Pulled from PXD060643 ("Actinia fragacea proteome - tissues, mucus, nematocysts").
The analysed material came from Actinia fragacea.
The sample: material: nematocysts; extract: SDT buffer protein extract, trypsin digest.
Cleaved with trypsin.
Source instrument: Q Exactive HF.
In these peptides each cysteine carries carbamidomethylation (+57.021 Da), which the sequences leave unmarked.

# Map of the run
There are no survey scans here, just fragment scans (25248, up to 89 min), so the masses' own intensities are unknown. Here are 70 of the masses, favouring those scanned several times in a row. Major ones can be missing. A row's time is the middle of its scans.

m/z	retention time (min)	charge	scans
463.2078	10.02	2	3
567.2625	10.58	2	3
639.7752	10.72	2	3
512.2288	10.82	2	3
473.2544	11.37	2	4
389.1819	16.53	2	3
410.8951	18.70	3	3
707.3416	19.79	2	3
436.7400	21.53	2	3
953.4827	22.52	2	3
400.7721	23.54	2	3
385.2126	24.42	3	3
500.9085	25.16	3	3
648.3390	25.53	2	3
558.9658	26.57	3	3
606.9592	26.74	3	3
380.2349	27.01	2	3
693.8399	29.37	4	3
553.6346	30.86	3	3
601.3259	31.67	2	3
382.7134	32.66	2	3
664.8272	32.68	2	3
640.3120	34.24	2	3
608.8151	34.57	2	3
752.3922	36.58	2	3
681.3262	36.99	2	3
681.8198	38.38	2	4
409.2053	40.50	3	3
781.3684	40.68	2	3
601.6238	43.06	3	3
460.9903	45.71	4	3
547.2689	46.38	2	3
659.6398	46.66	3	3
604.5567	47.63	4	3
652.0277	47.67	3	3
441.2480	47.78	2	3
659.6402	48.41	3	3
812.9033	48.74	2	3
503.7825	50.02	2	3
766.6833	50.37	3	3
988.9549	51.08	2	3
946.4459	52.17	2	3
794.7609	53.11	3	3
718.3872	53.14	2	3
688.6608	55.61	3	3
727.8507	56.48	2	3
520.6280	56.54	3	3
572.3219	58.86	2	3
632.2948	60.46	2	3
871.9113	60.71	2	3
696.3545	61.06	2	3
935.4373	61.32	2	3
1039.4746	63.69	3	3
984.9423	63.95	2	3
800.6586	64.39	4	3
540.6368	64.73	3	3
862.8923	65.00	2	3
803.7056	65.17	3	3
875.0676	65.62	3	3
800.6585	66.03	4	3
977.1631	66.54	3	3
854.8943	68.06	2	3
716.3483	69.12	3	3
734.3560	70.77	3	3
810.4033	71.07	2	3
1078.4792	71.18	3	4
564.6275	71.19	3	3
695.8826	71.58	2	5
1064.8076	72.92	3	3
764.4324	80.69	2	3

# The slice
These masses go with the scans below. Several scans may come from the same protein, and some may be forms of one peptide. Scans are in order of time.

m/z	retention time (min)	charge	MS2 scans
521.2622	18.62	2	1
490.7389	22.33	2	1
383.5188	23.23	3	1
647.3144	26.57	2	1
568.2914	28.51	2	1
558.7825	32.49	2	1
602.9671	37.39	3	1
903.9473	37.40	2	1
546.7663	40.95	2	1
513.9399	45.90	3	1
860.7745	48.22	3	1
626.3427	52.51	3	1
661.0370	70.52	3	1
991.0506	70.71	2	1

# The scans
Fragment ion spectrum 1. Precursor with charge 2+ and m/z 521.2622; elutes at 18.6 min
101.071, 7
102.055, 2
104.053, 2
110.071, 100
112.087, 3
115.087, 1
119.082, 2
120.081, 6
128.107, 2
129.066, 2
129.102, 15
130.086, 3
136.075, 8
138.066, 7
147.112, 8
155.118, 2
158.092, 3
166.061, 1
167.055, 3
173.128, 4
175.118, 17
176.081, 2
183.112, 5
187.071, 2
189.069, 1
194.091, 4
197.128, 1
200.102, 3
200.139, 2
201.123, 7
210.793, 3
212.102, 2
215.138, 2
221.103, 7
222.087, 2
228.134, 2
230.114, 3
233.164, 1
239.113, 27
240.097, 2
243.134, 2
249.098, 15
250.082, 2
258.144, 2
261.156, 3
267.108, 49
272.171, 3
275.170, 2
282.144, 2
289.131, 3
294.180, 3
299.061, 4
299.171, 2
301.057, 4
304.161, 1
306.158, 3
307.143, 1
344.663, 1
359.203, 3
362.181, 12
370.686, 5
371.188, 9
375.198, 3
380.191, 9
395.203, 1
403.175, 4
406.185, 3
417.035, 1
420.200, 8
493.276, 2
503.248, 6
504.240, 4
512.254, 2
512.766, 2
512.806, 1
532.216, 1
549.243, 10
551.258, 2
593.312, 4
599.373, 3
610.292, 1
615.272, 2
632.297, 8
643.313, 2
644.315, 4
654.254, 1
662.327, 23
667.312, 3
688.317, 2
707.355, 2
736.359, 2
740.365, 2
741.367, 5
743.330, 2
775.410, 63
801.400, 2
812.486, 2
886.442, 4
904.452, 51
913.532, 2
Rank 1: HEIIENMR - firm
Fragment ions: 175.118 is y1, 306.158 is y2, 420.200 is y3, 549.243 is y4, 662.327 is y5, 775.410 is y6, 904.452 is y7, 267.108 is b2, 380.191 is b3, 493.276 is b4, 736.359 is b6, 158.092 is y1-NH3, 289.131 is y2-NH3, 403.175 is y3-NH3, 532.216 is y4-NH3, 644.315 is y5-H2O, 886.442 is y7-H2O, 249.098 is b2-H2O, 362.181 is b3-H2O, 239.113 is a2, 512.254 is parent-H2O++, 215.138 is int EI-CO, 243.134 is int EI, 102.055 is E immonium, 104.053 is M immonium, 110.071 is H immonium, 112.087 is R-NH3 immonium

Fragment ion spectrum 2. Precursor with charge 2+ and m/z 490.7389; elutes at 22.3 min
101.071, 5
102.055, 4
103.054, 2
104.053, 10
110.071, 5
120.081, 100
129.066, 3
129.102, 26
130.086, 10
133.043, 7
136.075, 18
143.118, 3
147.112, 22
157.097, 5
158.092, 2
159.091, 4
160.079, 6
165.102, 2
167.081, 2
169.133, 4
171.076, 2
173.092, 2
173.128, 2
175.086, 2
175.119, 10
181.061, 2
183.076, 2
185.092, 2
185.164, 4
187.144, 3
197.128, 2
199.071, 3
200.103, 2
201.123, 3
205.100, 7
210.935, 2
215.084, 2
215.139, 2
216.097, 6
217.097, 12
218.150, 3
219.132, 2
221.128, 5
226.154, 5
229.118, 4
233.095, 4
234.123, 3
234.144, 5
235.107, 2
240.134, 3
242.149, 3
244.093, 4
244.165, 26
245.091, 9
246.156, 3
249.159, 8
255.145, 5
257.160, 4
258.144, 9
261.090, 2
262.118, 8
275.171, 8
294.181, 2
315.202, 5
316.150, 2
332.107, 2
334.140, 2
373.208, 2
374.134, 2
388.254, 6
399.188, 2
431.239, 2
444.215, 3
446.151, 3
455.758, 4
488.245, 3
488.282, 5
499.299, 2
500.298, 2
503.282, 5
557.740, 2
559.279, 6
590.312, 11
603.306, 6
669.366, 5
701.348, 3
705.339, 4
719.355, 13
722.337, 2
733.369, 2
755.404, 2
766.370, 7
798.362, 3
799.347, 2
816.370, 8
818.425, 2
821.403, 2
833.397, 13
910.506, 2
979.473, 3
Rank 1: FNESDLQK - firm
Fragment ions: 147.112 is y1, 275.171 is y2, 388.254 is y3, 503.282 is y4, 590.312 is y5, 719.355 is y6, 833.397 is y7, 262.118 is b2, 129.102 is y1-H2O, 130.086 is y1-NH3, 257.160 is y2-H2O, 258.144 is y2-NH3, 701.348 is y6-H2O, 816.370 is y7-NH3, 245.091 is b2-NH3, 374.134 is b3-NH3, 234.123 is a2, 316.150 is int SDL, 332.107 is int ESD, 446.151 is int NESD, 101.071 is Q immonium, 102.055 is E immonium, 120.081 is F immonium

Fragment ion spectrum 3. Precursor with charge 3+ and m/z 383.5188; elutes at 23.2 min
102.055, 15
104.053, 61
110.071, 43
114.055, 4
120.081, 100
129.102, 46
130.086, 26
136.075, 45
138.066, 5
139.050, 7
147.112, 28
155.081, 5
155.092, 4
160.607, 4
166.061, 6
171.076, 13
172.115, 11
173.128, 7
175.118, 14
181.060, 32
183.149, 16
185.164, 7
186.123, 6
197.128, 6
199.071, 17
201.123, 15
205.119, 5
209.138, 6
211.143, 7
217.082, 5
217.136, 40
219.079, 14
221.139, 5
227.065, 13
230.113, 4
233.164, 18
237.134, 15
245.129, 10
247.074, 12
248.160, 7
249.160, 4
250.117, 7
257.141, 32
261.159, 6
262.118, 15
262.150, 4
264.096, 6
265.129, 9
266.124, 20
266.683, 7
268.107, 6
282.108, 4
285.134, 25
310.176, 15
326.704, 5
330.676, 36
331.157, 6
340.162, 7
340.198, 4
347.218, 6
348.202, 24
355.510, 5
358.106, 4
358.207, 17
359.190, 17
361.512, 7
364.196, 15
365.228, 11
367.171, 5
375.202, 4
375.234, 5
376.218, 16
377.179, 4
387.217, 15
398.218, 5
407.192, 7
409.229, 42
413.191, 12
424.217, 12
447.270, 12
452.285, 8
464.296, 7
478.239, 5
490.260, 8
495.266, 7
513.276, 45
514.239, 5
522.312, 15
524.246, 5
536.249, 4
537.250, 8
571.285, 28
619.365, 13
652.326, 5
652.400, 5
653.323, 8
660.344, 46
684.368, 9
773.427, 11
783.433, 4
Rank 1: EDMIFHQTK - firm
Fragment ions: 147.112 is y1, 248.160 is y2, 376.218 is y3, 513.276 is y4, 257.141 is y4++, 660.344 is y5, 330.676 is y5++, 773.427 is y6, 387.217 is y6++, 129.102 is y1-H2O, 130.086 is y1-NH3, 358.207 is y3-H2O, 359.190 is y3-NH3, 495.266 is y4-H2O, 227.065 is b2-H2O, 358.106 is b3-H2O, 102.055 is a1, 217.082 is a2, 367.171 is int HQT, 398.218 is int IFH, 413.191 is int FHQ, 514.239 is int FHQT, 104.053 is M immonium, 110.071 is H immonium, 120.081 is F immonium
Apparently also in the isolation window: KVHVIFNYK/3 at m/z 383.23, with 310.176 is y2, 365.228 is b3, 424.217 is y3, 464.296 is b4, 571.285 is y4, 684.368 is y5, 783.433 is y6

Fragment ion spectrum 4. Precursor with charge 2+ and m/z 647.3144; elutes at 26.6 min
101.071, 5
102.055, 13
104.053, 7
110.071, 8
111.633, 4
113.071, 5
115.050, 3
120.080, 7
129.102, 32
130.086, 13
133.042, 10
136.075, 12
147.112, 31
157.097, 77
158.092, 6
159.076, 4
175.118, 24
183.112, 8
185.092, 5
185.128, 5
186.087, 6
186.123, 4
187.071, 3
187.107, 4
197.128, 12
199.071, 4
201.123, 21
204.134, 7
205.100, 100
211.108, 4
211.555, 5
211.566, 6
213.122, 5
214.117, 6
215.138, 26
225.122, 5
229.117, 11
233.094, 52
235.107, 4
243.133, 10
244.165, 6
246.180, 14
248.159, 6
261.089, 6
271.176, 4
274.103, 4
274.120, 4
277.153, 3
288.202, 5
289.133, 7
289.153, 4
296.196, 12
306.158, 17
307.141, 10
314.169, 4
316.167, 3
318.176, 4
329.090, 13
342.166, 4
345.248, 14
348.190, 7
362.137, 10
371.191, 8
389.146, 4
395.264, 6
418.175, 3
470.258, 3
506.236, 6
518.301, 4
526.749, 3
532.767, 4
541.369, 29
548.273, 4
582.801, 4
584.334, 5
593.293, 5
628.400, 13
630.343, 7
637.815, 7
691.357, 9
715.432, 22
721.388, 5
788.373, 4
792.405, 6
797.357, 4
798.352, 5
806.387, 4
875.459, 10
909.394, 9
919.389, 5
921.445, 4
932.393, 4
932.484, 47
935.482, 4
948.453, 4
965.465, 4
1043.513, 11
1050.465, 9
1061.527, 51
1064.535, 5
Rank 1: TMEGCSSPVVVK - firm
Fragment ions: 147.112 is y1, 246.180 is y2, 345.248 is y3, 541.369 is y5, 628.400 is y6, 715.432 is y7, 875.459 is y8, 932.484 is y9, 1061.527 is y10, 233.094 is b2, 362.137 is b3, 129.102 is y1-H2O, 130.086 is y1-NH3, 1043.513 is y10-H2O, 205.100 is a2, 296.196 is int PVV, 371.191 is int SSPV, 395.264 is int PVVV, 102.055 is E immonium, 104.053 is M immonium, 133.042 is C(cam) immonium

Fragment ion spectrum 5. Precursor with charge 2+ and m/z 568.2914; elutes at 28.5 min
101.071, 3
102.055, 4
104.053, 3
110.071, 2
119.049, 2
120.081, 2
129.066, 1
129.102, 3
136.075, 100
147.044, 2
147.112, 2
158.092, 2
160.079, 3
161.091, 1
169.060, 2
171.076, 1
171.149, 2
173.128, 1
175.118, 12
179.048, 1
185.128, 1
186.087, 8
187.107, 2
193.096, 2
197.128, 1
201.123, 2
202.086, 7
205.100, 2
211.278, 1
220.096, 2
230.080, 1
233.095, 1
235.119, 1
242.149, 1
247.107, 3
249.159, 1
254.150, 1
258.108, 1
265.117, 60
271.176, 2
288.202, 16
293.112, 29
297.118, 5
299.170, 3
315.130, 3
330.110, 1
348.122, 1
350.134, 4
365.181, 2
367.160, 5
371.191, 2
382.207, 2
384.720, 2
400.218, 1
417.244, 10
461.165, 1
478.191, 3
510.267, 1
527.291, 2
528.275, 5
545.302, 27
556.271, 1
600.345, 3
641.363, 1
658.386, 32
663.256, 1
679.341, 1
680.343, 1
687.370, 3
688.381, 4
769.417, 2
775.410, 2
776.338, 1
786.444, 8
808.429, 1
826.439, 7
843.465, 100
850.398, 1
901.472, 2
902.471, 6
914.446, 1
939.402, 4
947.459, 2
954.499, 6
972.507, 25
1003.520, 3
Rank 1: YEGQIQELR - firm
Fragment ions: 175.118 is y1, 288.202 is y2, 417.244 is y3, 545.302 is y4, 658.386 is y5, 786.444 is y6, 843.465 is y7, 972.507 is y8, 293.112 is b2, 350.134 is b3, 478.191 is b4, 158.092 is y1-NH3, 271.176 is y2-NH3, 400.218 is y3-NH3, 527.291 is y4-H2O, 528.275 is y4-NH3, 641.363 is y5-NH3, 769.417 is y6-NH3, 384.720 is y6-H2O++, 826.439 is y7-NH3, 954.499 is y8-H2O, 461.165 is b4-NH3, 265.117 is a2, 186.087 is int GQ, 242.149 is int QI, 258.108 is int QE, 297.118 is int EGQ-H2O, 299.170 is int GQI, 315.130 is int EGQ, 371.191 is int IQE, 101.071 is Q immonium, 102.055 is E immonium, 136.075 is Y immonium

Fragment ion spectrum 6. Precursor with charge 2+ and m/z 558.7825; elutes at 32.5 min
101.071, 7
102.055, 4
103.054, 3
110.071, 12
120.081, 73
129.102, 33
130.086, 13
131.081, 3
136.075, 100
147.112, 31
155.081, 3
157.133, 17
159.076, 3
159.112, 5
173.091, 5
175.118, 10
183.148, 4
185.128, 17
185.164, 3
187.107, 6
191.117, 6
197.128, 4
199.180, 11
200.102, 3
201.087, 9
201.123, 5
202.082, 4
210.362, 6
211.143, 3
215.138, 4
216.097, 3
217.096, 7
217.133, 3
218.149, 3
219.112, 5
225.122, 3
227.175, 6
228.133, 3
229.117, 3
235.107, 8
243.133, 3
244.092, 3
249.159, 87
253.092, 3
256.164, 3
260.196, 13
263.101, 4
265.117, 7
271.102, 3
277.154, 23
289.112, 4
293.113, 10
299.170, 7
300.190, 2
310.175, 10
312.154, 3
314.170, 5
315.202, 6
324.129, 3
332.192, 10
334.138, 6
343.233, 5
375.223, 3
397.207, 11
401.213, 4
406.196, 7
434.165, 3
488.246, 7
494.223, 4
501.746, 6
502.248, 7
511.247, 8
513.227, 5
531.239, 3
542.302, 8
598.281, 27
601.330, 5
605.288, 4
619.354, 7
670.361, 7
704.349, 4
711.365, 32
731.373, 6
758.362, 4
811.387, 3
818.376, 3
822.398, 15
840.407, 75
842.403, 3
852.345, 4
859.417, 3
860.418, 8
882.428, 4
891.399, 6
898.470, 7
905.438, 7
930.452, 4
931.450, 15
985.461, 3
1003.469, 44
Rank 1: IYELSNSYK - firm
Fragment ions: 147.112 is y1, 310.175 is y2, 397.207 is y3, 511.247 is y4, 598.281 is y5, 711.365 is y6, 840.407 is y7, 1003.469 is y8, 277.154 is b2, 406.196 is b3, 129.102 is y1-H2O, 130.086 is y1-NH3, 494.223 is y4-NH3, 822.398 is y7-H2O, 985.461 is y8-H2O, 249.159 is a2, 201.123 is int LS, 202.082 is int SN, 215.138 is int EL-CO, 225.122 is int EL-H2O, 243.133 is int EL, 265.117 is int YE-CO, 271.102 is int SNS-H2O, 289.112 is int SNS, 293.113 is int YE, 102.055 is E immonium, 136.075 is Y immonium

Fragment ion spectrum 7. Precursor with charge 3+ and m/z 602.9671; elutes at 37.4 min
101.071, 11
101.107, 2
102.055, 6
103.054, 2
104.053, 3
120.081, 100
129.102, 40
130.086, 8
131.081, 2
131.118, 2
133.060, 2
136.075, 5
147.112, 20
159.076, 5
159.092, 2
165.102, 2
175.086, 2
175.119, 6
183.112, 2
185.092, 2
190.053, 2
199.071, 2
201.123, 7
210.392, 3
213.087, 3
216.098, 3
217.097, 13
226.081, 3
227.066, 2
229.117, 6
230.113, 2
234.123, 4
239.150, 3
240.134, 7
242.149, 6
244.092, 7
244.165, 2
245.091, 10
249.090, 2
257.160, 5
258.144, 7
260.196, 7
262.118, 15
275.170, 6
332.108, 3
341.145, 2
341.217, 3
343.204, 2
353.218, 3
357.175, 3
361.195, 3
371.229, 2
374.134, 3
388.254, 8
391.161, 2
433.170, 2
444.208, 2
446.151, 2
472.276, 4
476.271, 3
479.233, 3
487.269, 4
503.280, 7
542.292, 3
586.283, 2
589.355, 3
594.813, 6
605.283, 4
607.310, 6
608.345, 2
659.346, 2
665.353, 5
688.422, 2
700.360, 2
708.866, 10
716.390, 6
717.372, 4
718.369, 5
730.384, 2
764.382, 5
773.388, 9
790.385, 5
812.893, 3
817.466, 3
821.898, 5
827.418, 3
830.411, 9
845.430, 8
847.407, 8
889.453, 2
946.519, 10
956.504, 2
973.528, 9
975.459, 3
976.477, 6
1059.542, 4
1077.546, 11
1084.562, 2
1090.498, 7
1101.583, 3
Compared with scan 2, this peptide measures about 826.42 Da heavier. Recurring here: that scan's b2, y1, y2, y3 and y4.
Rank 1: FNESDLQKENVDLQK - firm
Fragment ions: 147.112 is y1, 275.170 is y2, 388.254 is y3, 503.280 is y4, 716.390 is y6, 845.430 is y7, 973.528 is y8, 487.269 is y8++, 1101.583 is y9, 665.353 is y11++, 708.866 is y12++, 773.388 is y13++, 830.411 is y14++, 262.118 is b2, 391.161 is b3, 129.102 is y1-H2O, 130.086 is y1-NH3, 257.160 is y2-H2O, 258.144 is y2-NH3, 371.229 is y3-NH3, 827.418 is y7-H2O, 956.504 is y8-NH3, 1084.562 is y9-NH3, 542.292 is y9-H2O++, 700.360 is y12-NH3++, 764.382 is y13-H2O++, 245.091 is b2-NH3, 374.134 is b3-NH3, 234.123 is a2, 201.123 is int DL-CO, 216.098 is int NE-CO, 226.081 is int NE-H2O, 229.117 is int DL, 242.149 is int LQ, 244.092 is int NE, 332.108 is int ESD, 357.175 is int DLQ, 444.208 is int SDLQ, 446.151 is int NESD, 101.071 is Q immonium, 101.107 is K immonium, 102.055 is E immonium, 120.081 is F immonium
Apparently also in the isolation window: KMEEVLSELK/2 at m/z 603.33, with 260.196 is y2, 476.271 is y4, 589.355 is y5, 688.422 is y6, 817.466 is y7, 1059.542 is b9, 1077.546 is y9

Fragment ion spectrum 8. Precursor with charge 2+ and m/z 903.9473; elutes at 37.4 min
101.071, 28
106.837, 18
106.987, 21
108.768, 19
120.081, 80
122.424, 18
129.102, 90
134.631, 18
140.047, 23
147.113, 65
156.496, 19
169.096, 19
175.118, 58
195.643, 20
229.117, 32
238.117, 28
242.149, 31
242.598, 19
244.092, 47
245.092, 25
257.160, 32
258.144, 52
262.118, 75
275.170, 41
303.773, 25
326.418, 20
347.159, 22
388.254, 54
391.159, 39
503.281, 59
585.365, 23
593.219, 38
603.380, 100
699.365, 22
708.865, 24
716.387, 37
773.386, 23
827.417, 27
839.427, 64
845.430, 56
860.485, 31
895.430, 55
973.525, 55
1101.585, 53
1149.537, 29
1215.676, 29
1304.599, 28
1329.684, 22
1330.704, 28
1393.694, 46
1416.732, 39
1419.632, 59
The same neutral mass as scan 7, at another charge and at about the same time. Recurring here: scan 7's y3, y4, y6, y7, y8, y9, y12++ and y13++.
Rank 1: FNESDLQKENVDLQK - firm
Fragment ions: 147.113 is y1, 275.170 is y2, 388.254 is y3, 503.281 is y4, 716.387 is y6, 845.430 is y7, 973.525 is y8, 1101.585 is y9, 1329.684 is y11, 1416.732 is y12, 708.865 is y12++, 773.386 is y13++, 262.118 is b2, 391.159 is b3, 593.219 is b5, 1304.599 is b11, 1419.632 is b12, 129.102 is y1-H2O, 257.160 is y2-H2O, 258.144 is y2-NH3, 699.365 is y6-NH3, 827.417 is y7-H2O, 245.092 is b2-NH3, 895.430 is parent-NH3++, 229.117 is int DL, 242.149 is int LQ, 244.092 is int NE, 101.071 is Q immonium, 120.081 is F immonium

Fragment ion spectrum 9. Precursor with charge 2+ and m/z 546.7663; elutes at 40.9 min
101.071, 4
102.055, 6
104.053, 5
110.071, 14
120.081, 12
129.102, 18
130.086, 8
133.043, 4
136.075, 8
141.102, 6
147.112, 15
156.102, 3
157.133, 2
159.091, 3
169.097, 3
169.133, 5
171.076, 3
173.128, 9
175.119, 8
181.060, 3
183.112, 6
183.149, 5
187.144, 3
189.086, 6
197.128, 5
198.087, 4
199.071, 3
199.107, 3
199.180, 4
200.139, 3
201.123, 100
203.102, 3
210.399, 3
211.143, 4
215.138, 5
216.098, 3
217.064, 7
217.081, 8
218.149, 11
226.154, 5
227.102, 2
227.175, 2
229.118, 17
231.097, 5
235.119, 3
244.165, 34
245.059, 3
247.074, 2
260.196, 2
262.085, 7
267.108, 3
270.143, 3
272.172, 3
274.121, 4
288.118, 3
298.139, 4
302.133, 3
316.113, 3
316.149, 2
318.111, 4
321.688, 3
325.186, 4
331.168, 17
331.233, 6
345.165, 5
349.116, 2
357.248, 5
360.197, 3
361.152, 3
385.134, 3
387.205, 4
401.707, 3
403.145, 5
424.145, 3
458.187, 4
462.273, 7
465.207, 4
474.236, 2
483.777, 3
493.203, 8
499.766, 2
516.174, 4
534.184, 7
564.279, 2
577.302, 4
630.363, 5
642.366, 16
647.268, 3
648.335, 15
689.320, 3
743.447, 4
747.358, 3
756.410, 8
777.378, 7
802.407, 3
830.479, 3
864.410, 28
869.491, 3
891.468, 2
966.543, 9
Rank 1: DLSEADMIAK - firm
Fragment ions: 147.112 is y1, 218.149 is y2, 331.233 is y3, 462.273 is y4, 577.302 is y5, 648.335 is y6, 777.378 is y7, 864.410 is y8, 229.118 is b2, 316.149 is b3, 129.102 is y1-H2O, 130.086 is y1-NH3, 200.139 is y2-H2O, 298.139 is b3-H2O, 201.123 is a2, 288.118 is int SEA, 316.113 is int EAD, 318.111 is int ADM, 403.145 is int SEAD, 102.055 is E immonium, 104.053 is M immonium

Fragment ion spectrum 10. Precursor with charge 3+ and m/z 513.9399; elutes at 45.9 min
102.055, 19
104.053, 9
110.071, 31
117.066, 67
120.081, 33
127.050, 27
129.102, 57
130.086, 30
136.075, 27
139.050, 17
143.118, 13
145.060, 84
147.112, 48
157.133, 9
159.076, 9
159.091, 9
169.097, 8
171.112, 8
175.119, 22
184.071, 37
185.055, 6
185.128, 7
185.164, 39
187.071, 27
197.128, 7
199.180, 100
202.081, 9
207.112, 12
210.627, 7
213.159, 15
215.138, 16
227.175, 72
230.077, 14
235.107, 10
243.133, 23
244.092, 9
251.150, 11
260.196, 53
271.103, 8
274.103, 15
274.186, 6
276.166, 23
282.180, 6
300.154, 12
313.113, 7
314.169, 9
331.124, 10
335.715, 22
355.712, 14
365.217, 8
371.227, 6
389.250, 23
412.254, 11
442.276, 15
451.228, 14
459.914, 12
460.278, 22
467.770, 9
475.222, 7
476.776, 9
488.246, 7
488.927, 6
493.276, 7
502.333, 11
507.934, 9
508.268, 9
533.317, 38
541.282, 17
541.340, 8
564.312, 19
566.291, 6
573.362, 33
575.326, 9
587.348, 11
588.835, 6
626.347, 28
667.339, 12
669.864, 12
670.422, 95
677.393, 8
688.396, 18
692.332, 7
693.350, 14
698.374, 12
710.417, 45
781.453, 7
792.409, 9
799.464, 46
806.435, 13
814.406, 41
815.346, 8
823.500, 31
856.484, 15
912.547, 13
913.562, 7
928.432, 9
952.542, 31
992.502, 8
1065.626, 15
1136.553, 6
Rank 1: GSGSGELEIHLAEIK - firm
Fragment ions: 147.112 is y1, 260.196 is y2, 460.278 is y4, 573.362 is y5, 710.417 is y6, 355.712 is y6++, 823.500 is y7, 412.254 is y7++, 952.542 is y8, 476.776 is y8++, 1065.626 is y9, 533.317 is y9++, 626.347 is y11++, 669.864 is y12++, 698.374 is y13++, 145.060 is b2, 202.081 is b3, 129.102 is y1-H2O, 130.086 is y1-NH3, 371.227 is y3-H2O, 467.770 is y8-H2O++, 588.835 is y10-H2O++, 127.050 is b2-H2O, 184.071 is b3-H2O, 271.103 is b4-H2O, 475.222 is b10-H2O++, 117.066 is a2, 507.934 is parent-H2O+++, 274.103 is int SGE, 300.154 is int GEL, 314.169 is int LAE, 331.124 is int GSGE, 451.228 is int HLAE, 493.276 is int LEIH, 102.055 is E immonium, 110.071 is H immonium, 508.268 is parent-H2O+++ isotope

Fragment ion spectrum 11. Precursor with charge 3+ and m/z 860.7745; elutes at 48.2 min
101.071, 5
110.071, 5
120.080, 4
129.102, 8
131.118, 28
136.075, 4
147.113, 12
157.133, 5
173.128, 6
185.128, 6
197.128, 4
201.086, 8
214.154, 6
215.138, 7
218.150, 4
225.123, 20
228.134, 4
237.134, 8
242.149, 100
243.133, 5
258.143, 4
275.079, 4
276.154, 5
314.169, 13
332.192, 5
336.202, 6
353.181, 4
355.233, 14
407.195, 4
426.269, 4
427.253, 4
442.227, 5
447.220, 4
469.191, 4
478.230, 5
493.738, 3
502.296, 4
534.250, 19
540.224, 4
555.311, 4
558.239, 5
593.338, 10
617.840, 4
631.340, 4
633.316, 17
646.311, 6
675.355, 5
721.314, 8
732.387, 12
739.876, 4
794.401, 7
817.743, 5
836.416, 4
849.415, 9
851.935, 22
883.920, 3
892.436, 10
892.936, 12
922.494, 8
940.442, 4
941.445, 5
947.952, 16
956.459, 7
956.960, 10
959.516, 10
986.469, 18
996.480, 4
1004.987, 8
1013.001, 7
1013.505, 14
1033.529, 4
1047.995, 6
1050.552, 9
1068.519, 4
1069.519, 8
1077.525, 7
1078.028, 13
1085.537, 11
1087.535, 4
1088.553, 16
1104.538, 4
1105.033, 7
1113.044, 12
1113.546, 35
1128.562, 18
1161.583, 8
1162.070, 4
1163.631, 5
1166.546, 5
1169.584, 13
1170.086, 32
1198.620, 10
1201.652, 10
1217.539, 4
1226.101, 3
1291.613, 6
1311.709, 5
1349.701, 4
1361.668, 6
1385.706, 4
Rank 1: LQIAELQNDNEILVHKNEAMEK selected as M+1 - good
Fragment ions: 147.113 is y1, 276.154 is y2, 407.195 is y3, 478.230 is y4, 721.314 is y6, 849.415 is y7, 986.469 is y8, 493.738 is y8++, 1085.537 is y9, 1198.620 is y10, 1311.709 is y11, 892.436 is y15++, 956.459 is y16++, 1013.001 is y17++, 1077.525 is y18++, 1113.044 is y19++, 1169.584 is y20++, 242.149 is b2, 355.233 is b3, 426.269 is b4, 555.311 is b5, 129.102 is y1-H2O, 258.143 is y2-H2O, 1068.519 is y9-NH3, 883.920 is y15-NH3++, 947.952 is y16-NH3++, 1104.538 is y19-NH3++, 225.123 is b2-NH3, 214.154 is a2, 314.169 is int IAE, 427.253 is int IAEL, 442.227 is int QIAE, 101.071 is Q immonium, 110.071 is H immonium, 892.936 is y15++ isotope, 956.960 is y16++ isotope, 1013.505 is y17++ isotope, 1069.519 is y9-NH3 isotope, 1078.028 is y18++ isotope, 1105.033 is y19-NH3++ isotope, 1113.546 is y19++ isotope, 1170.086 is y20++ isotope

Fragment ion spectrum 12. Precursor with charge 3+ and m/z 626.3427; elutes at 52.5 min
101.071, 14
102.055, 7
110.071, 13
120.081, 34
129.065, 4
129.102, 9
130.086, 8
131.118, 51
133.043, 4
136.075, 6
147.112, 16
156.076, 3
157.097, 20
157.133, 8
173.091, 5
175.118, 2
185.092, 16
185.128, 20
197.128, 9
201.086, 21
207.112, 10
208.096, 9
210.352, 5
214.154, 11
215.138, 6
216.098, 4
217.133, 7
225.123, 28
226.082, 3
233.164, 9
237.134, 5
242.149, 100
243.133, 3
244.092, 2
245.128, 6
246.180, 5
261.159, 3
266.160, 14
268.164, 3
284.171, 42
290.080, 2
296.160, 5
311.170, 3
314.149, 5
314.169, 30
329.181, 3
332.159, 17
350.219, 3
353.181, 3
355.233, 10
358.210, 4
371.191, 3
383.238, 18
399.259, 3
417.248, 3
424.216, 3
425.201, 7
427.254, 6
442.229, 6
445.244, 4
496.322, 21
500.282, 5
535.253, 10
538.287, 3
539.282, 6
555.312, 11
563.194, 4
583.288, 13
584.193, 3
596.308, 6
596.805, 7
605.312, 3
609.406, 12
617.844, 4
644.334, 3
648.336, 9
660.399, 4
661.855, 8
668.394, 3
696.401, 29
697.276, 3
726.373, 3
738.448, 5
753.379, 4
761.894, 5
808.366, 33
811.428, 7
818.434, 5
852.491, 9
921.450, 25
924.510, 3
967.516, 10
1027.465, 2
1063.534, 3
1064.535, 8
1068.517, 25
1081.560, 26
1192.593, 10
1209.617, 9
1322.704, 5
Rank 1: LQIAELQNDNEILVHK - firm
Fragment ions: 147.112 is y1, 284.171 is y2, 383.238 is y3, 496.322 is y4, 609.406 is y5, 738.448 is y6, 852.491 is y7, 967.516 is y8, 1081.560 is y9, 1209.617 is y10, 605.312 is y10++, 1322.704 is y11, 661.855 is y11++, 726.373 is y12++, 761.894 is y13++, 818.434 is y14++, 242.149 is b2, 355.233 is b3, 555.312 is b5, 668.394 is b6, 129.102 is y1-H2O, 130.086 is y1-NH3, 266.160 is y2-H2O, 1064.535 is y9-NH3, 1192.593 is y10-NH3, 596.308 is y10-H2O++, 596.805 is y10-NH3++, 753.379 is y13-NH3++, 225.123 is b2-NH3, 538.287 is b5-NH3, 214.154 is a2, 296.160 is int IAE-H2O, 314.169 is int IAE, 350.219 is int LVH, 353.181 is int ELQ-H2O, 371.191 is int ELQ, 427.254 is int IAEL, 442.229 is int QIAE, 101.071 is Q immonium, 102.055 is E immonium, 110.071 is H immonium
Apparently also in the isolation window: SPFLCICEVK/2 at m/z 626.81, with 185.092 is b2, 246.180 is y2, 332.159 is b3, 445.244 is b4, 535.253 is y4, 648.336 is y5, 808.366 is y6, 921.450 is y7, 1068.517 is y8

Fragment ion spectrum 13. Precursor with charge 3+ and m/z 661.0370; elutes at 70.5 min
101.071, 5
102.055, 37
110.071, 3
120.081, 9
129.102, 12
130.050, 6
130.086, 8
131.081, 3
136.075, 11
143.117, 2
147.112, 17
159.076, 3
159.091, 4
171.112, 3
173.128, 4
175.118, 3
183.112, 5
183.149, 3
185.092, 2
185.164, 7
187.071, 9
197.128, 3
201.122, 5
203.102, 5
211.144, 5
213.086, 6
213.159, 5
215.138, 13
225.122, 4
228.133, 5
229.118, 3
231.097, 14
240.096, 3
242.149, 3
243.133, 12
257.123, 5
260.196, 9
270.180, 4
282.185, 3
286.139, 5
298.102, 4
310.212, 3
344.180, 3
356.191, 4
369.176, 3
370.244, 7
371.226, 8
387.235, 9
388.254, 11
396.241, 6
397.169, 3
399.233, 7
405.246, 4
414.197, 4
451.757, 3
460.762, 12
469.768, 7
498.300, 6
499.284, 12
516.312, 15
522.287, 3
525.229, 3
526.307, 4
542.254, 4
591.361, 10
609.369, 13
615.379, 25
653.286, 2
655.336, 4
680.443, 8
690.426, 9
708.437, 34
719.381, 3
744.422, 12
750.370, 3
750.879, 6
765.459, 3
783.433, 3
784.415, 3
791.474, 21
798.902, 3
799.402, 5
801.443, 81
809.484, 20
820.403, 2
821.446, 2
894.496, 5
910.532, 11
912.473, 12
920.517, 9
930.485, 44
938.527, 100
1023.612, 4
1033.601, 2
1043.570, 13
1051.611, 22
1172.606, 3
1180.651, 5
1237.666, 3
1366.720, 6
Rank 1: not identified

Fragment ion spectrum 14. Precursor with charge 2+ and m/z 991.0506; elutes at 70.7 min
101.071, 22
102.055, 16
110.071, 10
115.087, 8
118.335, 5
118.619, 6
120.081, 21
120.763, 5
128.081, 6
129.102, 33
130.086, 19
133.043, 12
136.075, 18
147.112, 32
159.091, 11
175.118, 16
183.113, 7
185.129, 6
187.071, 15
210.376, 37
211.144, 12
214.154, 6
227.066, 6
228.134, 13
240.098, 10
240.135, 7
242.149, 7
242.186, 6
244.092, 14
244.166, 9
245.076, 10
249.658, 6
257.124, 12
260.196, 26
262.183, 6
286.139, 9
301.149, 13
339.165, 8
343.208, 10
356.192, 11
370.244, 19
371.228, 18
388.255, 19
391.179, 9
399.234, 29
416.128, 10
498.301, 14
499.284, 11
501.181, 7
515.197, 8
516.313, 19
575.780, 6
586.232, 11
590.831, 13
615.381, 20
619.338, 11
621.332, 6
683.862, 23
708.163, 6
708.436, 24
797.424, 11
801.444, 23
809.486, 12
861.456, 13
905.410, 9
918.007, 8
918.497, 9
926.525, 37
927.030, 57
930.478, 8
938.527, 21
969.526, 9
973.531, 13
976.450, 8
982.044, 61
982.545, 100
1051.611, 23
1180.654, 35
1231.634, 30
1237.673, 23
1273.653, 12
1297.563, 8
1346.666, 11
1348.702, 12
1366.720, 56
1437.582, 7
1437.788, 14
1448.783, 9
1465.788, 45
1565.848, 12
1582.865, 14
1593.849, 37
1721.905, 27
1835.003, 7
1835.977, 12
Rank 1: not identified

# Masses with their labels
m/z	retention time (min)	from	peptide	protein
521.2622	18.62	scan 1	HEIIENMR	GRIP and coiled-coil domain-containing protein 2-like (A0A6P8IJG5)
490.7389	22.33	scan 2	FNESDLQK	GRIP and coiled-coil domain-containing protein 2-like (A0A6P8IJG5)
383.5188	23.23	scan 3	EDMIFHQTK	GRIP and coiled-coil domain-containing protein 2-like (A0A6P8IJG5)
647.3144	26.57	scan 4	TMEGCSSPVVVK	CUGBP Elav-like family member 2 (A0A6P8HR17)
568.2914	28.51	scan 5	YEGQIQELR	GRIP and coiled-coil domain-containing protein 2-like (A0A6P8IJG5)
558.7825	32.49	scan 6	IYELSNSYK	GRIP and coiled-coil domain-containing protein 2-like (A0A6P8IJG5)
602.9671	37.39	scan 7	FNESDLQKENVDLQK	GRIP and coiled-coil domain-containing protein 2-like (A0A6P8IJG5)
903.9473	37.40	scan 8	FNESDLQKENVDLQK	GRIP and coiled-coil domain-containing protein 2-like (A0A6P8IJG5)
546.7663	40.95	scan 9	DLSEADMIAK	GRIP and coiled-coil domain-containing protein 2-like (A0A6P8IJG5)
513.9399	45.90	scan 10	GSGSGELEIHLAEIK	GRIP and coiled-coil domain-containing protein 2-like (A0A6P8IJG5)
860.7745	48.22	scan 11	LQIAELQNDNEILVHKNEAMEK selected as M+1	GRIP and coiled-coil domain-containing protein 2-like (A0A6P8IJG5)
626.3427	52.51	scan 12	LQIAELQNDNEILVHK	GRIP and coiled-coil domain-containing protein 2-like (A0A6P8IJG5)
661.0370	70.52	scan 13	not assigned	-
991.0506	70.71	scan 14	not assigned	-

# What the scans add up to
- Scans 1, 2, 3, 5, 6, 7, 8, 9, 10, 11 and 12: 10 peptides of GRIP and coiled-coil domain-containing protein 2-like (LOC116301995, A0A6P8IJG5, Actinia tenebrosa). These scans cover residues 2389-2403, 2438-2446, 2484-2493, 2529-2543, 2557-2564, 2616-2646 and 2651-2659 of its 2836 residues.